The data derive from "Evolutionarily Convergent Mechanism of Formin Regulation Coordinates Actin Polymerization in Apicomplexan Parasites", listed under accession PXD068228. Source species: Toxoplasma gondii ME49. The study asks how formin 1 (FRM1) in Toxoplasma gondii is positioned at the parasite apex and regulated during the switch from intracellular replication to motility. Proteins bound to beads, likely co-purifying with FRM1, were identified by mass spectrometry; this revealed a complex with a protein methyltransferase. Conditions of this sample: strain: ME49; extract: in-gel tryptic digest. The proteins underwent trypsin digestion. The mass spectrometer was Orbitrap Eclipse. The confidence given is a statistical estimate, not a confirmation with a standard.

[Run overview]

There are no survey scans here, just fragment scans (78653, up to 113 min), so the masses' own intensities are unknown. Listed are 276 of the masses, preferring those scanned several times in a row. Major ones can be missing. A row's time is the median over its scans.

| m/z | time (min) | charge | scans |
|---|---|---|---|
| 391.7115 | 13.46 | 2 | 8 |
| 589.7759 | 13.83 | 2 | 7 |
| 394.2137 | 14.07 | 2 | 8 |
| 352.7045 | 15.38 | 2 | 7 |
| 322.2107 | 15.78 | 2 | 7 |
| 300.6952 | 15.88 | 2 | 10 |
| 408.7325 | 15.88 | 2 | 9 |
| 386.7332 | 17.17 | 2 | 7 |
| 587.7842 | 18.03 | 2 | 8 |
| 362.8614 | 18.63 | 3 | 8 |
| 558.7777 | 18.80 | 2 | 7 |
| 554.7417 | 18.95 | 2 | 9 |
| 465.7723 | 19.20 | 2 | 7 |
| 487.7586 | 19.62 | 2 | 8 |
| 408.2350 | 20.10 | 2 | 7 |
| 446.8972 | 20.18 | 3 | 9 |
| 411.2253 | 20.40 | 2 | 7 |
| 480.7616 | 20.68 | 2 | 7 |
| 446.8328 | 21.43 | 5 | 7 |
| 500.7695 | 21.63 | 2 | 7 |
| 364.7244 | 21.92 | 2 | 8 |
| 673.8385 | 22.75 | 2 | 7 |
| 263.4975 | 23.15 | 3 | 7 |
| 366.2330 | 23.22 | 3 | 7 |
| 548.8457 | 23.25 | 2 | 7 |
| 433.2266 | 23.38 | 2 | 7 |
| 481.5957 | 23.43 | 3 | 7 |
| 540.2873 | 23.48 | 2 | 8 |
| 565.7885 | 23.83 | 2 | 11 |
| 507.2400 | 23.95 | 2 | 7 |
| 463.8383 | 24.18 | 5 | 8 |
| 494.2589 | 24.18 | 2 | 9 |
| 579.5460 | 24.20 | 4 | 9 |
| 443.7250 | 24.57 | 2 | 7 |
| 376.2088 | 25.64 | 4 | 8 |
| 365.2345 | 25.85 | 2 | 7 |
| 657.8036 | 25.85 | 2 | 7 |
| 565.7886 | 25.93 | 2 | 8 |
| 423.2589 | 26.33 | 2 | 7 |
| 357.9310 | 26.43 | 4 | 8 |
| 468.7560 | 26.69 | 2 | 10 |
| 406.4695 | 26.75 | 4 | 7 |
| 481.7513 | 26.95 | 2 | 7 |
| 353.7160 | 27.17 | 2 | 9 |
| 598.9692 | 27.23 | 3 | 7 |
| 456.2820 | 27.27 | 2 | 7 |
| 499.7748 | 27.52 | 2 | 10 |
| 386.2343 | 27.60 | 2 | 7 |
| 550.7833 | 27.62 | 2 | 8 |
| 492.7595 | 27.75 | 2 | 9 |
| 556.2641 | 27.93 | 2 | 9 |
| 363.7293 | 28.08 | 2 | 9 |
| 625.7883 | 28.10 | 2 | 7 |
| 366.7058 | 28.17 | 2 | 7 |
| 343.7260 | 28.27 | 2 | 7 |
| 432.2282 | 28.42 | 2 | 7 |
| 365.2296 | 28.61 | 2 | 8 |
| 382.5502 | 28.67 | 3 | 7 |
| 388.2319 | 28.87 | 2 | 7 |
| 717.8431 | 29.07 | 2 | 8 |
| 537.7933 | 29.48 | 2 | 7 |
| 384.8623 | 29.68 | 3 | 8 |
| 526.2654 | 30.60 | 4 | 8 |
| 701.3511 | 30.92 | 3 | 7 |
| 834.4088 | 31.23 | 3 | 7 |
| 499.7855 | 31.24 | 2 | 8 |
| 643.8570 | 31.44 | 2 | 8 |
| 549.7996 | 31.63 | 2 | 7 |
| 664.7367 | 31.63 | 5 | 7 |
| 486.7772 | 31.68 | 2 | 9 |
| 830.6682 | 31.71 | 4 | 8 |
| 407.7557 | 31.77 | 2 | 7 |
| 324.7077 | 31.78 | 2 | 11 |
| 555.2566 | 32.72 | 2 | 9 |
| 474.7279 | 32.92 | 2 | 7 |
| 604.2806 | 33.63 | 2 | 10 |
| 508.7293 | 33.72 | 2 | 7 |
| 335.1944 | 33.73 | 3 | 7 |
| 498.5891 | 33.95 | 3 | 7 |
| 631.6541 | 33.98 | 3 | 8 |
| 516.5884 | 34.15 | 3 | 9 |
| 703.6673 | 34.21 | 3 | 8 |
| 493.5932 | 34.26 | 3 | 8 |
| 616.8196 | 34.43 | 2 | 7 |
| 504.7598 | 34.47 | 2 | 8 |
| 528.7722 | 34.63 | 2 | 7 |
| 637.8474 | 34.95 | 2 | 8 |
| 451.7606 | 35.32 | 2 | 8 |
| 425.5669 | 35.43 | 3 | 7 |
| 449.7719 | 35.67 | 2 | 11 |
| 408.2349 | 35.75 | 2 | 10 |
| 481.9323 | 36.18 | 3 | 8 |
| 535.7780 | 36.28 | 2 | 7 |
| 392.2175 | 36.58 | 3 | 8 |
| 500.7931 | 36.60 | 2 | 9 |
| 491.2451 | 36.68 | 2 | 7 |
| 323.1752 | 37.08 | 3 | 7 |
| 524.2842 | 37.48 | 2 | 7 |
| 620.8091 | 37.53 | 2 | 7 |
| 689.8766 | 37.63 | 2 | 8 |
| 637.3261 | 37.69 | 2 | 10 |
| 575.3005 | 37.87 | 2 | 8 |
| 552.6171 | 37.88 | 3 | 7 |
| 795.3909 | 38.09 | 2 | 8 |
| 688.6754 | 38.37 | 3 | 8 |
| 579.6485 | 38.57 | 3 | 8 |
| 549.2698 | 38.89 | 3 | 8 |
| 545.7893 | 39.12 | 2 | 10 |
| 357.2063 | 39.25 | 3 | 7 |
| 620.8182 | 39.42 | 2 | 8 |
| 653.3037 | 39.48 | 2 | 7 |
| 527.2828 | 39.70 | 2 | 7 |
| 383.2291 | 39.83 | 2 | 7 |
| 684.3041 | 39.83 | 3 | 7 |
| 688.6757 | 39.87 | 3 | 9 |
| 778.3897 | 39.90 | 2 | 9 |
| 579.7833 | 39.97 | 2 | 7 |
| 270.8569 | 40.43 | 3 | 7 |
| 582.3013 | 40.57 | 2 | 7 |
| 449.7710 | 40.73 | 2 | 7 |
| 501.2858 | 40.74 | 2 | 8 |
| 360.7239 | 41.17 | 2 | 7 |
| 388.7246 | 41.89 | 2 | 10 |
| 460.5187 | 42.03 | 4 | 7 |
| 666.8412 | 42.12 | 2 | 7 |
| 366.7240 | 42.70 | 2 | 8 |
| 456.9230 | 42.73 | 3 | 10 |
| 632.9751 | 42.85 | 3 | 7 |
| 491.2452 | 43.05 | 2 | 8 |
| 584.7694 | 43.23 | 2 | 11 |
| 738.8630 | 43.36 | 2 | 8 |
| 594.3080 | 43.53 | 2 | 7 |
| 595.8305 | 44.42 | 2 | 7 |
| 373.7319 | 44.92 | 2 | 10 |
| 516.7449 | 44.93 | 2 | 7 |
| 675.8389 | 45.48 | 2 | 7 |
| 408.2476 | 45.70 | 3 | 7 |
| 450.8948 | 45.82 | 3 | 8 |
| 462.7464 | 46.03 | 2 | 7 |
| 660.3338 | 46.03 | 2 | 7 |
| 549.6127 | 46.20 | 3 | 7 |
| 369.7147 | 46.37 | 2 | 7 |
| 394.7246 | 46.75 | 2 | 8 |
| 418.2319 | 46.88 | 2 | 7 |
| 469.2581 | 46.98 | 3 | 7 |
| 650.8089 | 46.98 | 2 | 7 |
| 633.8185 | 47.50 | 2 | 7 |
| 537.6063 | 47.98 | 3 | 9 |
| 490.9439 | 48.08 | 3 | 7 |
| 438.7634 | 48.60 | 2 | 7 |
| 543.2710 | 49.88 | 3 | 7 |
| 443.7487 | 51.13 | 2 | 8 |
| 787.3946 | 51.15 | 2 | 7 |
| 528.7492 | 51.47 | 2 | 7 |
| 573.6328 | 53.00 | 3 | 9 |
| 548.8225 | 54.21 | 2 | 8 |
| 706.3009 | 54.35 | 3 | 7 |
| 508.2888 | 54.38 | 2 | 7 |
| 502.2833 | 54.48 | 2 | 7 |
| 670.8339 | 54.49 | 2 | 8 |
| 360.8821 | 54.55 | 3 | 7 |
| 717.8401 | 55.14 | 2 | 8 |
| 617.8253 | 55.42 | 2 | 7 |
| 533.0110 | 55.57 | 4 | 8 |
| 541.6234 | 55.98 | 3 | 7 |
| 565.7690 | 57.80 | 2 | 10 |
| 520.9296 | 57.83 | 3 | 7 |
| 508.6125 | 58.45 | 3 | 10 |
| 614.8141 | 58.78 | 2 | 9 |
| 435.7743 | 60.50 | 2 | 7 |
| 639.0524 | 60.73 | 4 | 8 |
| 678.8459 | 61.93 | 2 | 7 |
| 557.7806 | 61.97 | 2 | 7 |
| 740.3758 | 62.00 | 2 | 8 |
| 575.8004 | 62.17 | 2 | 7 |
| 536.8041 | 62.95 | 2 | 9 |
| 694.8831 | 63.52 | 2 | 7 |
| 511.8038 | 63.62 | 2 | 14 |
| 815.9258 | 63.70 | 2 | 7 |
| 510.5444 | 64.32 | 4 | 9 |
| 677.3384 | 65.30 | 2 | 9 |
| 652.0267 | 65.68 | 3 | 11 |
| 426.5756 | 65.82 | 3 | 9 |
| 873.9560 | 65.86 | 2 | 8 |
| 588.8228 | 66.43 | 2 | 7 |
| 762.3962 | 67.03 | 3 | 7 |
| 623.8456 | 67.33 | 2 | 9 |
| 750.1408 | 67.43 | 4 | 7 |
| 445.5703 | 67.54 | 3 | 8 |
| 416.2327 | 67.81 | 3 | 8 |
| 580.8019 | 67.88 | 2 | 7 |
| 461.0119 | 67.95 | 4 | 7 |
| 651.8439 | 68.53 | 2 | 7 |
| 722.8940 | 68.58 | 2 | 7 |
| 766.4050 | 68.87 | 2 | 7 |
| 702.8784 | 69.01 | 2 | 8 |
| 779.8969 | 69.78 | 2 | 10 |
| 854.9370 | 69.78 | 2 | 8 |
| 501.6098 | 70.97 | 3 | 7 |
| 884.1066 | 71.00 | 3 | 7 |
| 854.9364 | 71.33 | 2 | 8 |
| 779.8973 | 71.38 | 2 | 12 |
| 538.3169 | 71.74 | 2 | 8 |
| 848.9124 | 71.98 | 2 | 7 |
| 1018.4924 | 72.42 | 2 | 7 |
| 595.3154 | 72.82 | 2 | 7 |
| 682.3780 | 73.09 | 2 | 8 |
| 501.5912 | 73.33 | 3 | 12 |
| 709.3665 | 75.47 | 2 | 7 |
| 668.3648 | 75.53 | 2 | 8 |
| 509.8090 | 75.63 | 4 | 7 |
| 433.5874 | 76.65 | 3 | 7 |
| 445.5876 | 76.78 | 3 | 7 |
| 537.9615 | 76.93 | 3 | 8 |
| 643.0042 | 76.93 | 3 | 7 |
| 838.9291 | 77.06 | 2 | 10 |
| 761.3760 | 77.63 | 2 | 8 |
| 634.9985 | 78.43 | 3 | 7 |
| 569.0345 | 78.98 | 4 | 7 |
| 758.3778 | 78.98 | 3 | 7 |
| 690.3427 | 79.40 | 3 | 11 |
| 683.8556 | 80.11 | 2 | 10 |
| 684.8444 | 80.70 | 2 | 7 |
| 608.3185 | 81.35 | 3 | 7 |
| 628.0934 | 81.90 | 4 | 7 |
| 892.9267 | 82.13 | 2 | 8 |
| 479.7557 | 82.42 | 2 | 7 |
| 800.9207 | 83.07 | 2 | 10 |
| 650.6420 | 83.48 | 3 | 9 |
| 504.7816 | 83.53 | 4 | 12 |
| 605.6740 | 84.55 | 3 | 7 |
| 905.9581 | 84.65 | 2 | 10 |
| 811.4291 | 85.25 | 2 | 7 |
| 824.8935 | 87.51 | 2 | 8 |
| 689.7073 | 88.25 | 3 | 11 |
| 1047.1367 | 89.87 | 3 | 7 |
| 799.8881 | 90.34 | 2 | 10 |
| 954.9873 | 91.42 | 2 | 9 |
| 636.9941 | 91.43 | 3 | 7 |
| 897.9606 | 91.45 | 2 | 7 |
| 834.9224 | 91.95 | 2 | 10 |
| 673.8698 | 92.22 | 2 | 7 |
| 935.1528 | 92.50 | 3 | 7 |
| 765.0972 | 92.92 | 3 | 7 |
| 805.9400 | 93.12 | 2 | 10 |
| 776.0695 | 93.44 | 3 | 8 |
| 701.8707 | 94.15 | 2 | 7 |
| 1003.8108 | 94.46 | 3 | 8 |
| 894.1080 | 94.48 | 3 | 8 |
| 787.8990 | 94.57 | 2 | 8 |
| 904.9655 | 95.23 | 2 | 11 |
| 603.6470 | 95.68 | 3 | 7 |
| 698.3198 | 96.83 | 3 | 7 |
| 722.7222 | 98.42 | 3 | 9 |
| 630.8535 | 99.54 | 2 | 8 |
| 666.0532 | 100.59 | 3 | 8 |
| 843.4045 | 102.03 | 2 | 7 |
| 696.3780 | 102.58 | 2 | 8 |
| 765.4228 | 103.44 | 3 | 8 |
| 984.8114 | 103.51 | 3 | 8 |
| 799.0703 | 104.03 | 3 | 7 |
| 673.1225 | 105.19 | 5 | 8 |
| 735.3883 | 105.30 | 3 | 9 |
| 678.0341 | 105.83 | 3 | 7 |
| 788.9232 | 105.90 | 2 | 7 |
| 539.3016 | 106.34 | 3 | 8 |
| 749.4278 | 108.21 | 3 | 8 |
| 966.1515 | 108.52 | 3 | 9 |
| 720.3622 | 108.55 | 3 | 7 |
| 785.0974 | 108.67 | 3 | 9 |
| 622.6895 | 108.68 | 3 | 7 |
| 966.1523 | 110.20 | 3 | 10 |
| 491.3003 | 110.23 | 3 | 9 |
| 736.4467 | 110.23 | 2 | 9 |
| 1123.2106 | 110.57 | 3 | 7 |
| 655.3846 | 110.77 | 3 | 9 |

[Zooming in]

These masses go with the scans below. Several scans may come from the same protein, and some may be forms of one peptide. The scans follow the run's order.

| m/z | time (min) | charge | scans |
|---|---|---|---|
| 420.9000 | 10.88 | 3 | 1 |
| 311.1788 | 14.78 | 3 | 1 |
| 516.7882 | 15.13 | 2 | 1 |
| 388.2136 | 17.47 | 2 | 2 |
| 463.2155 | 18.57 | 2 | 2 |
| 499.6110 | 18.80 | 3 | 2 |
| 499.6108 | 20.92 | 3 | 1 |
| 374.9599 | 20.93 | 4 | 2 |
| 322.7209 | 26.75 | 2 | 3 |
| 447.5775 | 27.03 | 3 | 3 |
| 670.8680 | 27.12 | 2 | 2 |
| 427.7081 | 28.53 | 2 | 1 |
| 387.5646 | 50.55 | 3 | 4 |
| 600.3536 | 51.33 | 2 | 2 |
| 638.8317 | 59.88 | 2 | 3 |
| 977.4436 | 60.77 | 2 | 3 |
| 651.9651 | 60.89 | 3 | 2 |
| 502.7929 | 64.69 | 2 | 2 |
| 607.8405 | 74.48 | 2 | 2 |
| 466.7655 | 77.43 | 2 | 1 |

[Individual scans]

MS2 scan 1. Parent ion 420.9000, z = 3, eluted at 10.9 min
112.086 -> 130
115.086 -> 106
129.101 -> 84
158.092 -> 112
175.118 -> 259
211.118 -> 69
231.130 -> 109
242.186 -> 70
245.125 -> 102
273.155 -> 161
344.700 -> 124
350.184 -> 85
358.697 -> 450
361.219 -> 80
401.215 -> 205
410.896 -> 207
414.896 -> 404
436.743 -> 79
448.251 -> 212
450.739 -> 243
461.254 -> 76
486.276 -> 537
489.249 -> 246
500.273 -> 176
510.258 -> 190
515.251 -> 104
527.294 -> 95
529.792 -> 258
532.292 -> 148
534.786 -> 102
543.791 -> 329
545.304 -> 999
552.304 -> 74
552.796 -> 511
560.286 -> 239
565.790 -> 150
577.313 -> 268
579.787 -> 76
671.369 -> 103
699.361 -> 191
Marked peaks: y1+ +R (175.118); y3+ +VS (361.219); y4+ +S (448.251); y5+ +P (545.304); y5++ (273.155); y9++ (510.258); b2+ +AK[+42.0470] (242.186); b4+ +SC[+57.0215] (489.249); b4++ (245.125); b5+ +A (560.286); b6++ +R (358.697); b8++ +PS (450.739); b9++ +V (500.273); b10++ +S (543.791); y1-NH3+ (158.092); y5-H2O+ (527.294); b6-NH3+ (699.361); b6-NH3++ (350.184); b10-H2O++ (534.786); a4+ (461.254); a5+ (532.292); prec-H2O+++ (414.896); immonium R-NH3 (112.086)
Proposed sequence: AK[+42.0470]SC[+57.0215]ARPSVSR, fairly confident, 90%

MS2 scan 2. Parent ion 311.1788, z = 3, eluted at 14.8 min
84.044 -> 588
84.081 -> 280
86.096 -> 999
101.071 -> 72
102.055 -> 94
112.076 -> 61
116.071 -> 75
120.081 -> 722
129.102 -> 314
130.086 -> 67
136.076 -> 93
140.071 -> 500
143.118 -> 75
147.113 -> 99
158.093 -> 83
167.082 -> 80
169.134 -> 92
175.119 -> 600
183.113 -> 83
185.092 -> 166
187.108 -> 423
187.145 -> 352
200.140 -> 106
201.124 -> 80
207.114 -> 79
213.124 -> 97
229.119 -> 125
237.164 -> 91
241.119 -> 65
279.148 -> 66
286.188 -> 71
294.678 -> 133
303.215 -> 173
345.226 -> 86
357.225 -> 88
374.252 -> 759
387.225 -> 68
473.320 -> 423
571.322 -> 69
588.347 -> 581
Marked peaks: y1+ +R (175.119); y2+ +K (303.215); y3+ +A (374.252); y4+ +V (473.320); y4++ (237.164); y5+ +D (588.347); y5++ (294.678); y1-NH3+ (158.093); y2-NH3+ (286.188); y3-NH3+ (357.225); y5-NH3+ (571.322); a1+ (102.055); internal AK (200.140); internal LD-CO (201.124); internal LD (229.119); immonium E-H2O (84.044); immonium K-NH3 (84.081); immonium L/I (86.096)
Proposed sequence: ETLDVAKR, confident, 99%

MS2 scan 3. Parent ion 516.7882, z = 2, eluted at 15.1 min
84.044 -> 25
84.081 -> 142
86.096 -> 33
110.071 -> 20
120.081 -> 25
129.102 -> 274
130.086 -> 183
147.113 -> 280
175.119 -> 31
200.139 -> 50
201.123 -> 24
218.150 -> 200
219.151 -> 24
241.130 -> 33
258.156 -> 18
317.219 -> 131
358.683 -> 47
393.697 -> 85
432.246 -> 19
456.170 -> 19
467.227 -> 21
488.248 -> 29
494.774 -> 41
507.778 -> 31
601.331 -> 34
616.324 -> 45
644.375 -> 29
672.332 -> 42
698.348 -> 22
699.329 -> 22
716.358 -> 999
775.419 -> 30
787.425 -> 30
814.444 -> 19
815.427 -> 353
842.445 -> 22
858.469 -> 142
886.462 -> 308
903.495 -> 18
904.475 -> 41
Marked peaks: y1+ +K (147.113); y2+ +A (218.150); y3+ +V (317.219); y4+ +D (432.246); y7+ +ETL (775.419); b2+ +TR (258.156); b4+ +ET (488.248); b5+ +L (601.331); b6+ +D (716.358); b6++ (358.683); b7+ +V (815.427); b8+ +A (886.462); y1-H2O+ (129.102); y1-NH3+ (130.086); y2-H2O+ (200.139); y2-NH3+ (201.123); b2-NH3+ (241.130); b6-H2O+ (698.348); b6-NH3+ (699.329); a8+ (858.469); prec-H2O++ (507.778); immonium E-H2O (84.044); immonium K-NH3 (84.081); immonium L/I (86.096)
Proposed sequence: TRETLDVAK, confident, 99%

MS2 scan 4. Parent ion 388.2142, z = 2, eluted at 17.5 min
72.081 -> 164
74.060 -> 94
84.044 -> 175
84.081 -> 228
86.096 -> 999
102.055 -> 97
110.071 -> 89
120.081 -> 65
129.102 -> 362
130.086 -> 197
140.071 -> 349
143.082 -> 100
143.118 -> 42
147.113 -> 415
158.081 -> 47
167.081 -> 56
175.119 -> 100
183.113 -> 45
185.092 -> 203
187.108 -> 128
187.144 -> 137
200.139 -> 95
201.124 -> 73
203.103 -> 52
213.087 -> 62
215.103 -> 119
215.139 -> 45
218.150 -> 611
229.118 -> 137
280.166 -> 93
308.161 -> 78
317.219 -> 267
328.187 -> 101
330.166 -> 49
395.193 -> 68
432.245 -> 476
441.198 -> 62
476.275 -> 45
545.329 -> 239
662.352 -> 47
Against scan 2, the neutral mass is about 156.10 Da lighter. Shifted by that mass: that scan's y2+ to 147.113 (y1+ here), y3+ to 218.150 (y2+ here), y4+ to 317.219 (y3+ here), y5+ to 432.245 (y4+ here).
Marked peaks: y1+ +K (147.113); y2+ +A (218.150); y3+ +V (317.219); y4+ +D (432.245); y5+ +L (545.329); y1-H2O+ (129.102); y1-NH3+ (130.086); y2-H2O+ (200.139); y2-NH3+ (201.124); b2-H2O+ (213.087); b4-H2O+ (441.198); a1+ (102.055); a2+ (203.103); internal DV-CO (187.108); internal TL-CO (187.144); internal DV (215.103); internal TL (215.139); internal LD (229.118); internal LDV (328.187); internal TLD (330.166); immonium V (72.081); immonium T (74.060); immonium E-H2O (84.044); immonium K-NH3 (84.081); immonium L/I (86.096)
Proposed sequence: ETLDVAK, confident, 99%

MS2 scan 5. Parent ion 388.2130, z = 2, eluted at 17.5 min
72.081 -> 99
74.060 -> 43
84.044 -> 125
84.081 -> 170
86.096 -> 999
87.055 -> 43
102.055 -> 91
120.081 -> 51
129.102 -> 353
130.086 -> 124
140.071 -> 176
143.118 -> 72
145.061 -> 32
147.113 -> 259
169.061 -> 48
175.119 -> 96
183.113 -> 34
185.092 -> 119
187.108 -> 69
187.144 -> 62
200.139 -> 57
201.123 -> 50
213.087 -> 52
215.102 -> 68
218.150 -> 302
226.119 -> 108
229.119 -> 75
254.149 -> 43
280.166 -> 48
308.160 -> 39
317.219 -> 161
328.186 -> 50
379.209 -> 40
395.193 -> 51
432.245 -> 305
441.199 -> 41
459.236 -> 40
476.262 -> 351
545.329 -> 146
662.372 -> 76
Same precursor as scan 4 and at about the same time. Recurring here: that scan's y1+, y2+, y3+, y4+ and y5+.
Marked peaks: y1+ +K (147.113); y2+ +A (218.150); y3+ +V (317.219); y4+ +D (432.245); y5+ +L (545.329); y1-H2O+ (129.102); y1-NH3+ (130.086); y2-H2O+ (200.139); y2-NH3+ (201.123); b2-H2O+ (213.087); b4-H2O+ (441.199); a1+ (102.055); prec-H2O++ (379.209); internal DV-CO (187.108); internal DV (215.102); internal LD (229.119); internal LDV (328.186); immonium V (72.081); immonium T (74.060); immonium E-H2O (84.044); immonium K-NH3 (84.081); immonium L/I (86.096)
Proposed sequence: ETLDVAK, confident, 99%

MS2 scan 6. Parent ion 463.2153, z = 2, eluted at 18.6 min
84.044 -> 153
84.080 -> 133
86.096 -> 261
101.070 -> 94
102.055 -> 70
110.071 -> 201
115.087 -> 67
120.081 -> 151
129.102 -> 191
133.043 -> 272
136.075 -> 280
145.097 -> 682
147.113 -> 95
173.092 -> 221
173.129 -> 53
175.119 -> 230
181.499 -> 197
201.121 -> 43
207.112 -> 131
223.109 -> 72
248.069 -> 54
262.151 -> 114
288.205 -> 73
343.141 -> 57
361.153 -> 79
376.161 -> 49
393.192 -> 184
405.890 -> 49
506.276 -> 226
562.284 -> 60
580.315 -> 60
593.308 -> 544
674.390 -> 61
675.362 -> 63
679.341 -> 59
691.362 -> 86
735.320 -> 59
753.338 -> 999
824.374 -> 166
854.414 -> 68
Marked peaks: y1+ +R (175.119); y2+ +S (262.151); y3+ +M (393.192); y4+ +L (506.276); y5+ +S (593.308); y6+ +C[+57.0215] (753.338); y7+ +A (824.374); b2+ +TA (173.092); y3-NH3+ (376.161); y6-H2O+ (735.320); a2+ (145.097); internal C[+57.0215]S (248.069); internal C[+57.0215]SL-H2O (343.141); internal C[+57.0215]SL (361.153); immonium L/I (86.096); immonium C(cam) (133.043)
Proposed sequence: TAC[+57.0215]SLMSR, confident, 99%

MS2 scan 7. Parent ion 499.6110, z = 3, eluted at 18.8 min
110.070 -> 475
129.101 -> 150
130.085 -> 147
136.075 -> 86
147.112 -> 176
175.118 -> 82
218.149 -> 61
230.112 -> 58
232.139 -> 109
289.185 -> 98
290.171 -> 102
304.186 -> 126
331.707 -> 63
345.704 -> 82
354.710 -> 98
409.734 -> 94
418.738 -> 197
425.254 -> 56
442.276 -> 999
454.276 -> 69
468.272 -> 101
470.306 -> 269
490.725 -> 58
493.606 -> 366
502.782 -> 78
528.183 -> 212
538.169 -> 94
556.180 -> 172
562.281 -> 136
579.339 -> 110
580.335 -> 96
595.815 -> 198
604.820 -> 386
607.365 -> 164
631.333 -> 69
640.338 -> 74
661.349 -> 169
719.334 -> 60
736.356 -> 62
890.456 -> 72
Marked peaks: y1+ +K (147.112); y2+ +A (218.149); y3+ +A (289.185); y6+ +SAD (562.281); y7+ +V (661.349); y9+ +TQ (890.456); b4+ (470.306); b5+ +H (607.365); b5++ (304.186); b6++ +T (354.710); b7++ +Q (418.738); b8++ +V (468.272); b11++ +SAD (604.820); b12++ +A (640.338); y1-H2O+ (129.101); y1-NH3+ (130.085); b6-H2O++ (345.704); b7-H2O++ (409.734); b9-H2O++ (502.782); b11-H2O++ (595.815); b12-H2O++ (631.333); prec-H2O+++ (493.606); internal TQ (230.112); immonium H (110.070)
Proposed sequence: RSLLHTQVSADAAK, confident, 99%

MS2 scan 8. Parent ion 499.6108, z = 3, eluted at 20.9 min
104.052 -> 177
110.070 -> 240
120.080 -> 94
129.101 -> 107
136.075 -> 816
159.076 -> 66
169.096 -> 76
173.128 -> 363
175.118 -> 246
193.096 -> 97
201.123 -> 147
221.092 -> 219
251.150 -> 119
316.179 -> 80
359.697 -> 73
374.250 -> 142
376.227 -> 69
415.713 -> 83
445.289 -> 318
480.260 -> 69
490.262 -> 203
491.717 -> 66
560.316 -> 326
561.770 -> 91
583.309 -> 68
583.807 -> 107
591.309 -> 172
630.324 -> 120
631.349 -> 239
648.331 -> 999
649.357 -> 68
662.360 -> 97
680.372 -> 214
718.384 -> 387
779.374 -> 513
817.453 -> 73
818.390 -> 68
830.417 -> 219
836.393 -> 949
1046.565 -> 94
Marked peaks: y1+ +R (175.118); y3+ +AK (374.250); y4+ +A (445.289); y5+ +D (560.316); y6+ +A (631.349); y6++ (316.179); y7+ +S (718.384); y7++ (359.697); y8+ +V (817.453); y10+ +TQ (1046.565); b2+ +SL (201.123); b6+ (680.372); y11-H2O++ (583.309); y11-NH3++ (583.807); b6-H2O+ (662.360); a2+ (173.128); immonium H (110.070)
Proposed sequence: SLLHTQVSADAAKR, confident, 99%

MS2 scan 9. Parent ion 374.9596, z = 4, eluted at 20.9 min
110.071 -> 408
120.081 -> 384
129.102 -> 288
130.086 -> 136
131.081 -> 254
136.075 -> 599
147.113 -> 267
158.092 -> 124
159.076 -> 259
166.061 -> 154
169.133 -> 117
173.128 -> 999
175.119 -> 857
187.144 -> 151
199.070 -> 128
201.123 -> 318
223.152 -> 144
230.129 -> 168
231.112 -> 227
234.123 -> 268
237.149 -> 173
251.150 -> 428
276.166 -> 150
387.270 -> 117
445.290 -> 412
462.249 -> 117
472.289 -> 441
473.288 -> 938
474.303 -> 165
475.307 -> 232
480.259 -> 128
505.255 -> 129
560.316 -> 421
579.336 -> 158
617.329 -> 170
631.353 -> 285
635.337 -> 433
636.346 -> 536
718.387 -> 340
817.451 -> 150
Same neutral mass as scan 8, in a different charge state and at about the same time. The peaks in common include that scan's b2+, y1+, y4+, y5+, y6+, y7+ and y8+.
Marked peaks: y1+ +R (175.119); y4+ +AAK (445.290); y5+ +D (560.316); y6+ +A (631.353); y7+ +S (718.387); y8+ +V (817.451); b2+ +SL (201.123); y1-NH3+ (158.092); a2+ (173.128); internal LHTQ (480.259); immonium H (110.071)
Proposed sequence: SLLHTQVSADAAKR, confident, 99%

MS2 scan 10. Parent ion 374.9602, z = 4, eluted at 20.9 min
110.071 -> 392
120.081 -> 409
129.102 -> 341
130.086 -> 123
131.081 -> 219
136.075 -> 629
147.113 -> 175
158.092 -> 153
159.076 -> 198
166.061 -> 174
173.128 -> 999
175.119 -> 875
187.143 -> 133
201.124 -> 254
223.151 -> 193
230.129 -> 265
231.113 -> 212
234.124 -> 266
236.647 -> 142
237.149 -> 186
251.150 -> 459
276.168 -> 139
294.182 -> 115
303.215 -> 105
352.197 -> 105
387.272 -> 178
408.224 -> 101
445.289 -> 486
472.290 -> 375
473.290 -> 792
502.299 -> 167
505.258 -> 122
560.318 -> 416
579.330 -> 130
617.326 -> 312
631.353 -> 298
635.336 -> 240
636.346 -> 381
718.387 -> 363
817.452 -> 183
Same neutral mass as scan 8, at another charge and at about the same time. The peaks in common include that scan's b2+, y1+, y4+, y5+, y6+, y7+ and y8+.
Marked peaks: y1+ +R (175.119); y2+ +K (303.215); y4+ +AA (445.289); y4++ (223.151); y5+ +D (560.318); y6+ +A (631.353); y7+ +S (718.387); y8+ +V (817.452); b2+ +SL (201.124); y1-NH3+ (158.092); a2+ (173.128); internal LHT (352.197); immonium H (110.071)
Proposed sequence: SLLHTQVSADAAKR, confident, 99%

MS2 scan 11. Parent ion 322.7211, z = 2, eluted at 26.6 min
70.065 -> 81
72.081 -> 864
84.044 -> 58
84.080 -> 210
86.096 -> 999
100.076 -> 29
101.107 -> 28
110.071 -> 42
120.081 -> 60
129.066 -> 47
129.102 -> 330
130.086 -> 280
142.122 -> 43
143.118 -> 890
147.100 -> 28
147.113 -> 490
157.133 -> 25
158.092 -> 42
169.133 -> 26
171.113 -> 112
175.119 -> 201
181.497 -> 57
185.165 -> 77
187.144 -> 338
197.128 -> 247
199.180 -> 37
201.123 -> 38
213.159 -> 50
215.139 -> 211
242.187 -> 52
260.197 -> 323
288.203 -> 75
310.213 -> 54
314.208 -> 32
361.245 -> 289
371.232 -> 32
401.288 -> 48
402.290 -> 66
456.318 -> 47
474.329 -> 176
Marked peaks: -
Proposed sequence: no peptide assigned

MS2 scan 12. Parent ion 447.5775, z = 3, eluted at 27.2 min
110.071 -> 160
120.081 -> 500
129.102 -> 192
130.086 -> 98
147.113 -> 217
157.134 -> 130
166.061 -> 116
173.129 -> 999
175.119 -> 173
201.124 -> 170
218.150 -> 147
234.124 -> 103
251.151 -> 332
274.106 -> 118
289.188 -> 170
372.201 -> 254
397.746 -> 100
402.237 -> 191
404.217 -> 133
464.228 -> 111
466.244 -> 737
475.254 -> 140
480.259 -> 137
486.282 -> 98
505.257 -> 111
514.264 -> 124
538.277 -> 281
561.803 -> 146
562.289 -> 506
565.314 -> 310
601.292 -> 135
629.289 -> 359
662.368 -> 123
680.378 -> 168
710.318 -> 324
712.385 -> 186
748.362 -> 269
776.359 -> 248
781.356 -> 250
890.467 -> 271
Compared with scan 9, the neutral mass is about 156.10 Da lighter. Shared peaks include that scan's b2+. Shifted by that mass: scan 9's y4+ to 289.188 (y3+ here), y5+ to 404.217 (y4+ here), y6+ to 475.254 (y5+ here), y7+ to 562.289 (y6+ here).
Marked peaks: y1+ +K (147.113); y2+ +A (218.150); y3+ +A (289.188); y4+ +D (404.217); y5+ +A (475.254); y6+ +S (562.289); y9+ +TQV (890.467); y10++ +H (514.264); b2+ +SL (201.124); b6+ (680.378); y1-H2O+ (129.102); y1-NH3+ (130.086); y10-H2O++ (505.257); y11-H2O++ (561.803); b6-H2O+ (662.368); a2+ (173.129); internal SAD (274.106); internal LHTQ (480.259); immonium H (110.071)
Proposed sequence: SLLHTQVSADAAK, confident, 99%
Another precursor seems to contribute: RQSPC[+57.0215]FVGYAR (3+, m/z 447.56): y1+ (175.119); b3+ (372.201); y4+ (466.244); y5+ (565.314); b5+ (629.289); y6+ (712.385); b6+ (776.359)

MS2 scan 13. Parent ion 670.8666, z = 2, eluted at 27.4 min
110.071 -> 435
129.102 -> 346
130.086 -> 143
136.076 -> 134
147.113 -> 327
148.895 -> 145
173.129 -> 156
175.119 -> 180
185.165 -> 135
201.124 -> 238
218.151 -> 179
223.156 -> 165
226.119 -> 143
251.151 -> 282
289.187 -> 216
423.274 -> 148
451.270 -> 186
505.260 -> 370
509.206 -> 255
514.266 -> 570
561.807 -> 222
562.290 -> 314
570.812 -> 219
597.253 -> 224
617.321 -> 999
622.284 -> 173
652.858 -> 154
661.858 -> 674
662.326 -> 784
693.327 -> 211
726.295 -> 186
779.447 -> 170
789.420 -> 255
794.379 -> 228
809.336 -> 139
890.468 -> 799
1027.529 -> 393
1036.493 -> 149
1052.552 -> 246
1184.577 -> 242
The same neutral mass as scan 12, in a different charge state and at about the same time. The peaks in common include that scan's b2+, y1+, y2+, y3+, y6+, y9+ and y10++.
Marked peaks: y1+ +K (147.113); y2+ +A (218.151); y3+ +A (289.187); y6+ +SAD (562.290); y8+ +QV (789.420); y9+ +T (890.468); y10+ +H (1027.529); y10++ (514.266); y11++ +L (570.812); b2+ +SL (201.124); b4+ +LH (451.270); b7+ +TQV (779.447); b10+ +SAD (1052.552); y1-H2O+ (129.102); y1-NH3+ (130.086); y10-H2O++ (505.260); y11-H2O++ (561.807); a2+ (173.129); a4+ (423.274); prec-H2O++ (661.858); internal LH-CO (223.156); internal LH (251.151); immonium H (110.071)
Proposed sequence: SLLHTQVSADAAK, fairly confident, 90%

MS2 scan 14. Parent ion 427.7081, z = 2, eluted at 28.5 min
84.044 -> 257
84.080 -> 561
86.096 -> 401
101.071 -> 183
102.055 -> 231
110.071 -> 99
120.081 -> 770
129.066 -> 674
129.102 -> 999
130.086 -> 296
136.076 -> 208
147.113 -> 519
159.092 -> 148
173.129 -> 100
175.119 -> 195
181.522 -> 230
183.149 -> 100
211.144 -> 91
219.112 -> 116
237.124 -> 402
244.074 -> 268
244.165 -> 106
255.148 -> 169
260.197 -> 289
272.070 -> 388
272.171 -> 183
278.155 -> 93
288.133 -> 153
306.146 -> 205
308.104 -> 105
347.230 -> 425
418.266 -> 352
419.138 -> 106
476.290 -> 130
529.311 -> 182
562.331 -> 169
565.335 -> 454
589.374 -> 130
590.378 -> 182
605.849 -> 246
Marked peaks: y1+ +K (147.113); y2+ +L (260.197); y3+ +S (347.230); y4+ +A (418.266); y5+ +F (565.335); y1-H2O+ (129.102); y1-NH3+ (130.086); b2-H2O+ (272.070); b3-H2O+ (419.138); a1+ (102.055); internal FAS-H2O (288.133); internal FAS (306.146); immonium E-H2O (84.044); immonium K-NH3 (84.080); immonium L/I (86.096); immonium F (120.081)
Proposed sequence: EC[+57.0215]FASLK, fairly confident, 95%

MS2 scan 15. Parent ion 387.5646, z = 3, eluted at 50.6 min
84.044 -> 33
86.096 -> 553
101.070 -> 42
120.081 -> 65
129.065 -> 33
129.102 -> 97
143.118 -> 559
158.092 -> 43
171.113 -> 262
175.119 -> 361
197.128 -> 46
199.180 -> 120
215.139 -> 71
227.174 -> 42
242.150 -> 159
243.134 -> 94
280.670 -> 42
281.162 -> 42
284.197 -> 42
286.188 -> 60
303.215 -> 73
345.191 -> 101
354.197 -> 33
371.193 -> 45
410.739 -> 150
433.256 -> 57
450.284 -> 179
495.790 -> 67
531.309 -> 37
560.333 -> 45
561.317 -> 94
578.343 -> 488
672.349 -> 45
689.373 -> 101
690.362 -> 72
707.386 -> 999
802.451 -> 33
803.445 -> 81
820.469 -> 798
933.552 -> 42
Marked peaks: y1+ +R (175.119); y2+ +K (303.215); y3+ +F (450.284); y4+ +Q (578.343); y5+ +E (707.386); y5++ (354.197); y6+ +L (820.469); y6++ (410.739); y7+ +L (933.552); y8++ +G (495.790); y9++ +A (531.309); b2+ +VA (171.113); y1-NH3+ (158.092); y2-NH3+ (286.188); y3-NH3+ (433.256); y4-H2O+ (560.333); y4-NH3+ (561.317); y4-NH3++ (281.162); y5-H2O+ (689.373); y5-NH3+ (690.362); y5-H2O++ (345.191); y6-NH3+ (803.445); a2+ (143.118); internal AG (129.065); internal LL-CO (199.180); internal LE-CO (215.139); internal LL (227.174); internal AGL (242.150); internal LE (243.134); internal GLL (284.197); internal LEQ (371.193); immonium E-H2O (84.044); immonium L/I (86.096); immonium Q (101.070); immonium F (120.081)
Proposed sequence: VAGLLEQFKR, confident, 99%

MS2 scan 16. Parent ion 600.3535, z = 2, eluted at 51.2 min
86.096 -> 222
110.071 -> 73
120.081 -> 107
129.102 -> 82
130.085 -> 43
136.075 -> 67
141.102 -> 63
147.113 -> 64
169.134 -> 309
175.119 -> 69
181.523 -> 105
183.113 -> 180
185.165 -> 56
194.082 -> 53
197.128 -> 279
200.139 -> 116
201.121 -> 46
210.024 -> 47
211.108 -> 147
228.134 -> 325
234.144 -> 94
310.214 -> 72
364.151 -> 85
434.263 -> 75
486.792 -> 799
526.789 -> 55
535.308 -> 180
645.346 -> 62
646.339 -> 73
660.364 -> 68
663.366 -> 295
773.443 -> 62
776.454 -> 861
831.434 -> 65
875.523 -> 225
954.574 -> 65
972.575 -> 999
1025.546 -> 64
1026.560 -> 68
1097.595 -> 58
Marked peaks: y1+ +K (147.113); y2+ +S (234.144); y4+ +SL (434.263); y5+ +T (535.308); y6+ +Q (663.366); y7+ +I (776.454); y8+ +V (875.523); y9+ +P (972.575); y9++ (486.792); b2+ +LN (228.134); y1-H2O+ (129.102); y1-NH3+ (130.085); y6-NH3+ (646.339); y9-H2O+ (954.574); b2-NH3+ (211.108); a2+ (200.139); internal PV-CO (169.134); internal PV (197.128); internal PVI (310.214); immonium L/I (86.096)
Proposed sequence: LNPVIQTSLSK, confident, 99%

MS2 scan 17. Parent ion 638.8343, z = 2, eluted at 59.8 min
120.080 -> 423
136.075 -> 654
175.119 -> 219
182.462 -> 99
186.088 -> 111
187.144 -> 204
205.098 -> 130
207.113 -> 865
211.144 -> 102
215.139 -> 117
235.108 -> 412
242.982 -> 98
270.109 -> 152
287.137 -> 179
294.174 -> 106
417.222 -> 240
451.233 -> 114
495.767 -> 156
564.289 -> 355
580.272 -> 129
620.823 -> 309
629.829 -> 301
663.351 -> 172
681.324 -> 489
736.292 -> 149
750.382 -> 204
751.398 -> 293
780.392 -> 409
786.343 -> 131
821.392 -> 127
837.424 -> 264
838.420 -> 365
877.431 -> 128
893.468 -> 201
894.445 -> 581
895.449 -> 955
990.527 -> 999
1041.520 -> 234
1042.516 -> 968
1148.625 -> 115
Marked peaks: y1+ +R (175.119); y3+ +FE (451.233); y4+ +E (580.272); y5+ +T (681.324); y6+ +V (780.392); y7+ +L (893.468); y8+ +P (990.527); y8++ (495.767); b2+ +QG (186.088); b3+ +T (287.137); b3-NH3+ (270.109); prec-H2O++ (629.829); immonium F (120.080)
Proposed sequence: QGTPLVTEFER, fairly confident, 90%
Another precursor seems to contribute: AYFGSSVFQNR (2+, m/z 638.31): b2+ (235.108); y3+ (417.222); y4+ (564.289); y7+ (837.424); y8+ (894.445); y9+ (1041.520)

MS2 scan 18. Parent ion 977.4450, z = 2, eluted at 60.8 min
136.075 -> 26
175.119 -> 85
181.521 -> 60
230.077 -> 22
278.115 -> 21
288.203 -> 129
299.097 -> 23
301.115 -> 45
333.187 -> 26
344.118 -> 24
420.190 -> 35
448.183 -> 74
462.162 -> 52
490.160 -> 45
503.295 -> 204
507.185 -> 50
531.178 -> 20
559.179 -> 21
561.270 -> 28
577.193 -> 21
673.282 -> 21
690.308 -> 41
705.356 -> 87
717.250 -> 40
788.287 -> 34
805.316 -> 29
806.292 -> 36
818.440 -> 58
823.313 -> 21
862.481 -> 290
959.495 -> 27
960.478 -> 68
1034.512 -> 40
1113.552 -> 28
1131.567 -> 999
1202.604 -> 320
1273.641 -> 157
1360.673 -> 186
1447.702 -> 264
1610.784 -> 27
Marked peaks: y1+ +R (175.119); y3+ +TG (333.187); y5+ +GL (503.295); y7+ +SD (705.356); y8+ +I (818.440); y10+ +SE (1034.512); y11+ +P (1131.567); y12+ +A (1202.604); y13+ +A (1273.641); y14+ +S (1360.673); y15+ +S (1447.702); y16+ +Y (1610.784); b3+ +GGD (230.077); b4+ +N (344.118); b5+ +Y (507.185); b9+ (823.313); y11-H2O+ (1113.552); b5-NH3+ (490.160); b6-NH3+ (577.193); b9-H2O+ (805.316); b9-NH3+ (806.292); internal NY (278.115); immonium Y (136.075)
Proposed sequence: GGDNYSSAAPSEISDGLTGR, confident, 99%

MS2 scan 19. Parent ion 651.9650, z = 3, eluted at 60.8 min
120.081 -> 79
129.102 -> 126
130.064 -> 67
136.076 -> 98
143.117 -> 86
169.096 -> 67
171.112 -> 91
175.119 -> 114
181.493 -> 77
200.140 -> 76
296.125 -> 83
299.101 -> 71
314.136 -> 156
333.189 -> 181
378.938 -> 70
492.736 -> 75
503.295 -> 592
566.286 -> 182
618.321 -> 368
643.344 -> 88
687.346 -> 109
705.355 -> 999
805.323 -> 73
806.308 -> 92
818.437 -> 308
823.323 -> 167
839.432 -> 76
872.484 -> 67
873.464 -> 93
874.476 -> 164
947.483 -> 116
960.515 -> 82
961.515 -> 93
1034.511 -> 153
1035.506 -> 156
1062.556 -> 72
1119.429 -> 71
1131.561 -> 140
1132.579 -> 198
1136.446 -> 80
The same neutral mass as scan 18, in a different charge state and at about the same time. Recurring here: that scan's b9+, y1+, y3+, y5+, y7+, y8+, y10+ and y11+.
Marked peaks: y1+ +R (175.119); y3+ +TG (333.189); y5+ +GL (503.295); y6+ +D (618.321); y7+ +S (705.355); y8+ +I (818.437); y9+ +E (947.483); y10+ +S (1034.511); y11+ +P (1131.561); y11++ (566.286); b9+ (823.323); b12+ +PSE (1136.446); y7-H2O+ (687.346); b12-NH3+ (1119.429); internal GL-CO (143.117); internal AP (169.096); internal GL (171.112); internal PSE-H2O (296.125); internal PSE (314.136); immonium Y (136.076); y10+ iso1 (1035.506)
Proposed sequence: GGDNYSSAAPSEISDGLTGR, fairly confident, 90%

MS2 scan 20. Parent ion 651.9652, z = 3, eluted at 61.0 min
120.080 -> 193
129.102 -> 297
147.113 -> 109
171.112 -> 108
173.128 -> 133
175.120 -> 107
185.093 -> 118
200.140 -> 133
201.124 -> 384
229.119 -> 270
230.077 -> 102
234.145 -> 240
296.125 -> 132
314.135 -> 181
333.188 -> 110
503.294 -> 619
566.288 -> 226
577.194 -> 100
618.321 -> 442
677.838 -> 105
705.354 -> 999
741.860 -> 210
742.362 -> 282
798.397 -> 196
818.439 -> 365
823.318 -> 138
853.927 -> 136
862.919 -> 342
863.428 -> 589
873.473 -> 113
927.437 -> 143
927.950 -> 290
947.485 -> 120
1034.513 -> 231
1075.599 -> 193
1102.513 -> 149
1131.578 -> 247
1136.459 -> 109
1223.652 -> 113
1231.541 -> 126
The same precursor as scan 19 and at about the same time. Shared peaks include scan 19's y5+, y6+, y7+, y8+, y9+, y10+, y11+ and y11++.
Marked peaks: y1+ +R (175.120); y3+ +TG (333.188); y5+ +GL (503.294); y6+ +D (618.321); y7+ +S (705.354); y8+ +I (818.439); y9+ +E (947.485); y10+ +S (1034.513); y11+ +P (1131.578); y11++ (566.288); y17++ (862.919); b3+ +GGD (230.077); b9+ (823.318); b12+ +PSE (1136.459); b6-NH3+ (577.194); b13-H2O+ (1231.541); internal GL (171.112); internal IS-CO (173.128); internal PS (185.093); internal IS (201.124); internal PSE-H2O (296.125); internal PSE (314.135); y17++ iso1 (863.428)
Proposed sequence: GGDNYSSAAPSEISDGLTGR, confident, 99%

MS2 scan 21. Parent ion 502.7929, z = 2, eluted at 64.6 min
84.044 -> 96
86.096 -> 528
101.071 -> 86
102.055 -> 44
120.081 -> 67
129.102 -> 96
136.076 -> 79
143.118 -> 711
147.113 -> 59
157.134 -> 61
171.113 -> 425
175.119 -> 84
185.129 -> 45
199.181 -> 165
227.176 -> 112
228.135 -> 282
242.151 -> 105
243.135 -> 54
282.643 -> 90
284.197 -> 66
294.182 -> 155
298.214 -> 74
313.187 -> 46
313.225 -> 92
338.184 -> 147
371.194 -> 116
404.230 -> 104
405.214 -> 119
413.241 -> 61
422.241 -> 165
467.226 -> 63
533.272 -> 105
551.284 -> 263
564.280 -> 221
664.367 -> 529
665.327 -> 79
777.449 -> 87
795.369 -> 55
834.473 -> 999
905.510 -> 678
Compared with scan 15, the neutral mass is about 156.10 Da lighter. Shared peaks include that scan's b2+. Shifted by that mass: scan 15's y2+ to 147.113 (y1+ here), y3+ to 294.182 (y2+ here), y4+ to 422.241 (y3+ here), y5+ to 551.284 (y4+ here), y6+ to 664.367 (y5+ here).
Marked peaks: y1+ +K (147.113); y2+ +F (294.182); y3+ +Q (422.241); y4+ +E (551.284); y5+ +L (664.367); y6+ +L (777.449); y7+ +G (834.473); y8+ +A (905.510); b2+ +VA (171.113); b3+ +G (228.135); y1-H2O+ (129.102); y3-H2O+ (404.230); y3-NH3+ (405.214); y4-H2O+ (533.272); a2+ (143.118); internal AGL (242.151); internal LE (243.135); internal GLL (284.197); internal LEQ (371.194); internal GLLE (413.241); immonium E-H2O (84.044); immonium L/I (86.096); immonium Q (101.071); immonium E (102.055); immonium F (120.081)
Proposed sequence: VAGLLEQFK, confident, 99%
Another precursor seems to contribute: LLALQATETPEYR (3+, m/z 502.27): y1+ (175.119); b2+ (227.176); b3+ (298.214); y2+ (338.184); y3+ (467.226); y4+ (564.280); y5+ (665.327)

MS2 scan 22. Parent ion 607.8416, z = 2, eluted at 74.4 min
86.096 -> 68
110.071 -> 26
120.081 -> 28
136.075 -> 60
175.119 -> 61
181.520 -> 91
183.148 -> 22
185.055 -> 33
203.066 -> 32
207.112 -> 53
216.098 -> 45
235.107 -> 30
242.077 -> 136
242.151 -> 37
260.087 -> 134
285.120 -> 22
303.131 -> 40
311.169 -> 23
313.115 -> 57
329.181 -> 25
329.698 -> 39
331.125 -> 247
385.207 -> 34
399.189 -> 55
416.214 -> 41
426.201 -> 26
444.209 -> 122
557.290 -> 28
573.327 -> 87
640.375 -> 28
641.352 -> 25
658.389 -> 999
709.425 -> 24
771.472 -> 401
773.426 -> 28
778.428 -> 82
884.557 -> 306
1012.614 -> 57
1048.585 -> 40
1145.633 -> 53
Marked peaks: y1+ +R (175.119); y6+ (658.389); y6++ (329.698); y7+ +L (771.472); y8+ +L (884.557); y10+ +GA (1012.614); b2+ +DS (203.066); b3+ +G (260.087); b4+ +A (331.125); b5+ +L (444.209); b6+ +L (557.290); y6-H2O+ (640.375); b2-H2O+ (185.055); b3-H2O+ (242.077); b4-H2O+ (313.115); b5-H2O+ (426.201); a4+ (303.131); a5+ (416.214); internal SGA (216.098); internal GAL (242.151); internal SGAL (329.181); internal LPSS (385.207); immonium L/I (86.096)
Proposed sequence: DSGALLPSSLVR, confident, 99%

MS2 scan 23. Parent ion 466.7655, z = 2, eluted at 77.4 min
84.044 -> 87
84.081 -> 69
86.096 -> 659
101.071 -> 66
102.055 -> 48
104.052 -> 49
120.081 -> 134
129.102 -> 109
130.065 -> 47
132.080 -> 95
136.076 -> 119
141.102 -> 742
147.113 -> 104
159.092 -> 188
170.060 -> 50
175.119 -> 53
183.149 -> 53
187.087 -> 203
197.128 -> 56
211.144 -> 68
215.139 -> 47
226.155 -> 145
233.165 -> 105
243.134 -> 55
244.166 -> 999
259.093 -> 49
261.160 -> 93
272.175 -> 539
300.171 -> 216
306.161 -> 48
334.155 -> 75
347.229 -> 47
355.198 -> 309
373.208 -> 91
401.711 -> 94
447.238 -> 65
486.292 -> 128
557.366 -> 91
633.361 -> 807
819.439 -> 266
Marked peaks: y1+ +K (147.113); y2+ +P (244.166); y3+ +E (373.208); y4+ +I (486.292); y5+ +F (633.361); y6+ +W (819.439); b2+ +LW (300.171); b3+ +F (447.238); y1-H2O+ (129.102); y2-H2O+ (226.155); y3-H2O+ (355.198); y6-NH3++ (401.711); a2+ (272.175); internal IE-CO (215.139); internal FI-CO (233.165); internal IE (243.134); internal FI (261.160); internal WF-CO (306.161); internal WF (334.155); immonium E-H2O (84.044); immonium K-NH3 (84.081); immonium L/I (86.096); immonium E (102.055); immonium F (120.081); immonium W (159.092)
Proposed sequence: LWFIEPK, confident, 99%

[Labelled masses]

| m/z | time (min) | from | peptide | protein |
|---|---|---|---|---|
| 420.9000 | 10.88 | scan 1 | AK[+42.0470]SC[+57.0215]ARPSVSR | Uncharacterized protein (A0A125YIE5) |
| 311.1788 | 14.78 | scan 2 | ETLDVAKR | Uncharacterized protein (A0A125YIE5) |
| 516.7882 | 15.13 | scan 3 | TRETLDVAK | Uncharacterized protein (A0A125YIE5) |
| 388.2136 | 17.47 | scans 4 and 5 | ETLDVAK | Uncharacterized protein (A0A125YIE5) |
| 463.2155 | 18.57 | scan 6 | TAC[+57.0215]SLMSR | Uncharacterized protein (A0A125YIE5) |
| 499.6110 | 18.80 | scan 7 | RSLLHTQVSADAAK | Uncharacterized protein (A0A125YIE5) |
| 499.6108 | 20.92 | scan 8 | SLLHTQVSADAAKR | Uncharacterized protein (A0A125YIE5) |
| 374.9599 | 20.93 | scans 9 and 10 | SLLHTQVSADAAKR | Uncharacterized protein (A0A125YIE5) |
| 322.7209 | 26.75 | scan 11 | no label | - |
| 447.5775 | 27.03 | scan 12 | SLLHTQVSADAAK | Uncharacterized protein (A0A125YIE5) |
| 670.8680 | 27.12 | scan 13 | SLLHTQVSADAAK | Uncharacterized protein (A0A125YIE5) |
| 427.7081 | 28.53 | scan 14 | EC[+57.0215]FASLK | Uncharacterized protein (S8F8E7) |
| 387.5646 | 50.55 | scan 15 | VAGLLEQFKR | Uncharacterized protein (A0A125YIE5) |
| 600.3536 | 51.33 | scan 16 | LNPVIQTSLSK | Uncharacterized protein (A0A125YIE5) |
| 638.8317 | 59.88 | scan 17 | QGTPLVTEFER | Uncharacterized protein (S8F8E7) |
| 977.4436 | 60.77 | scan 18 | GGDNYSSAAPSEISDGLTGR | Uncharacterized protein (A0A125YIE5) |
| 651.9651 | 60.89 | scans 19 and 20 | GGDNYSSAAPSEISDGLTGR | Uncharacterized protein (A0A125YIE5) |
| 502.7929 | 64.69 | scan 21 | VAGLLEQFK | Uncharacterized protein (A0A125YIE5) |
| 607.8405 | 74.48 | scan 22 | DSGALLPSSLVR | Uncharacterized protein (A0A125YIE5) |
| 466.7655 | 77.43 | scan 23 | LWFIEPK | Uncharacterized protein (S8F8E7) |

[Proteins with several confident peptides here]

- Scans 1, 2, 3, 4, 5, 6, 7, 8, 9, 10, 12, 13, 15, 16, 18, 19, 20, 21 and 22: 13 peptides of Uncharacterized protein (TGME49_250820, A0A125YIE5). These scans cover residues 989-1008, 1013-1032, 1055-1069, 1078-1088, 1098-1108, 1119-1128 and 1140-1149 of its 1156 residues.
- Scans 14, 17 and 23: 3 peptides of Uncharacterized protein (TGME49_264040, S8F8E7). These scans cover residues 99-109, 165-171 and 187-193 of its 220 residues.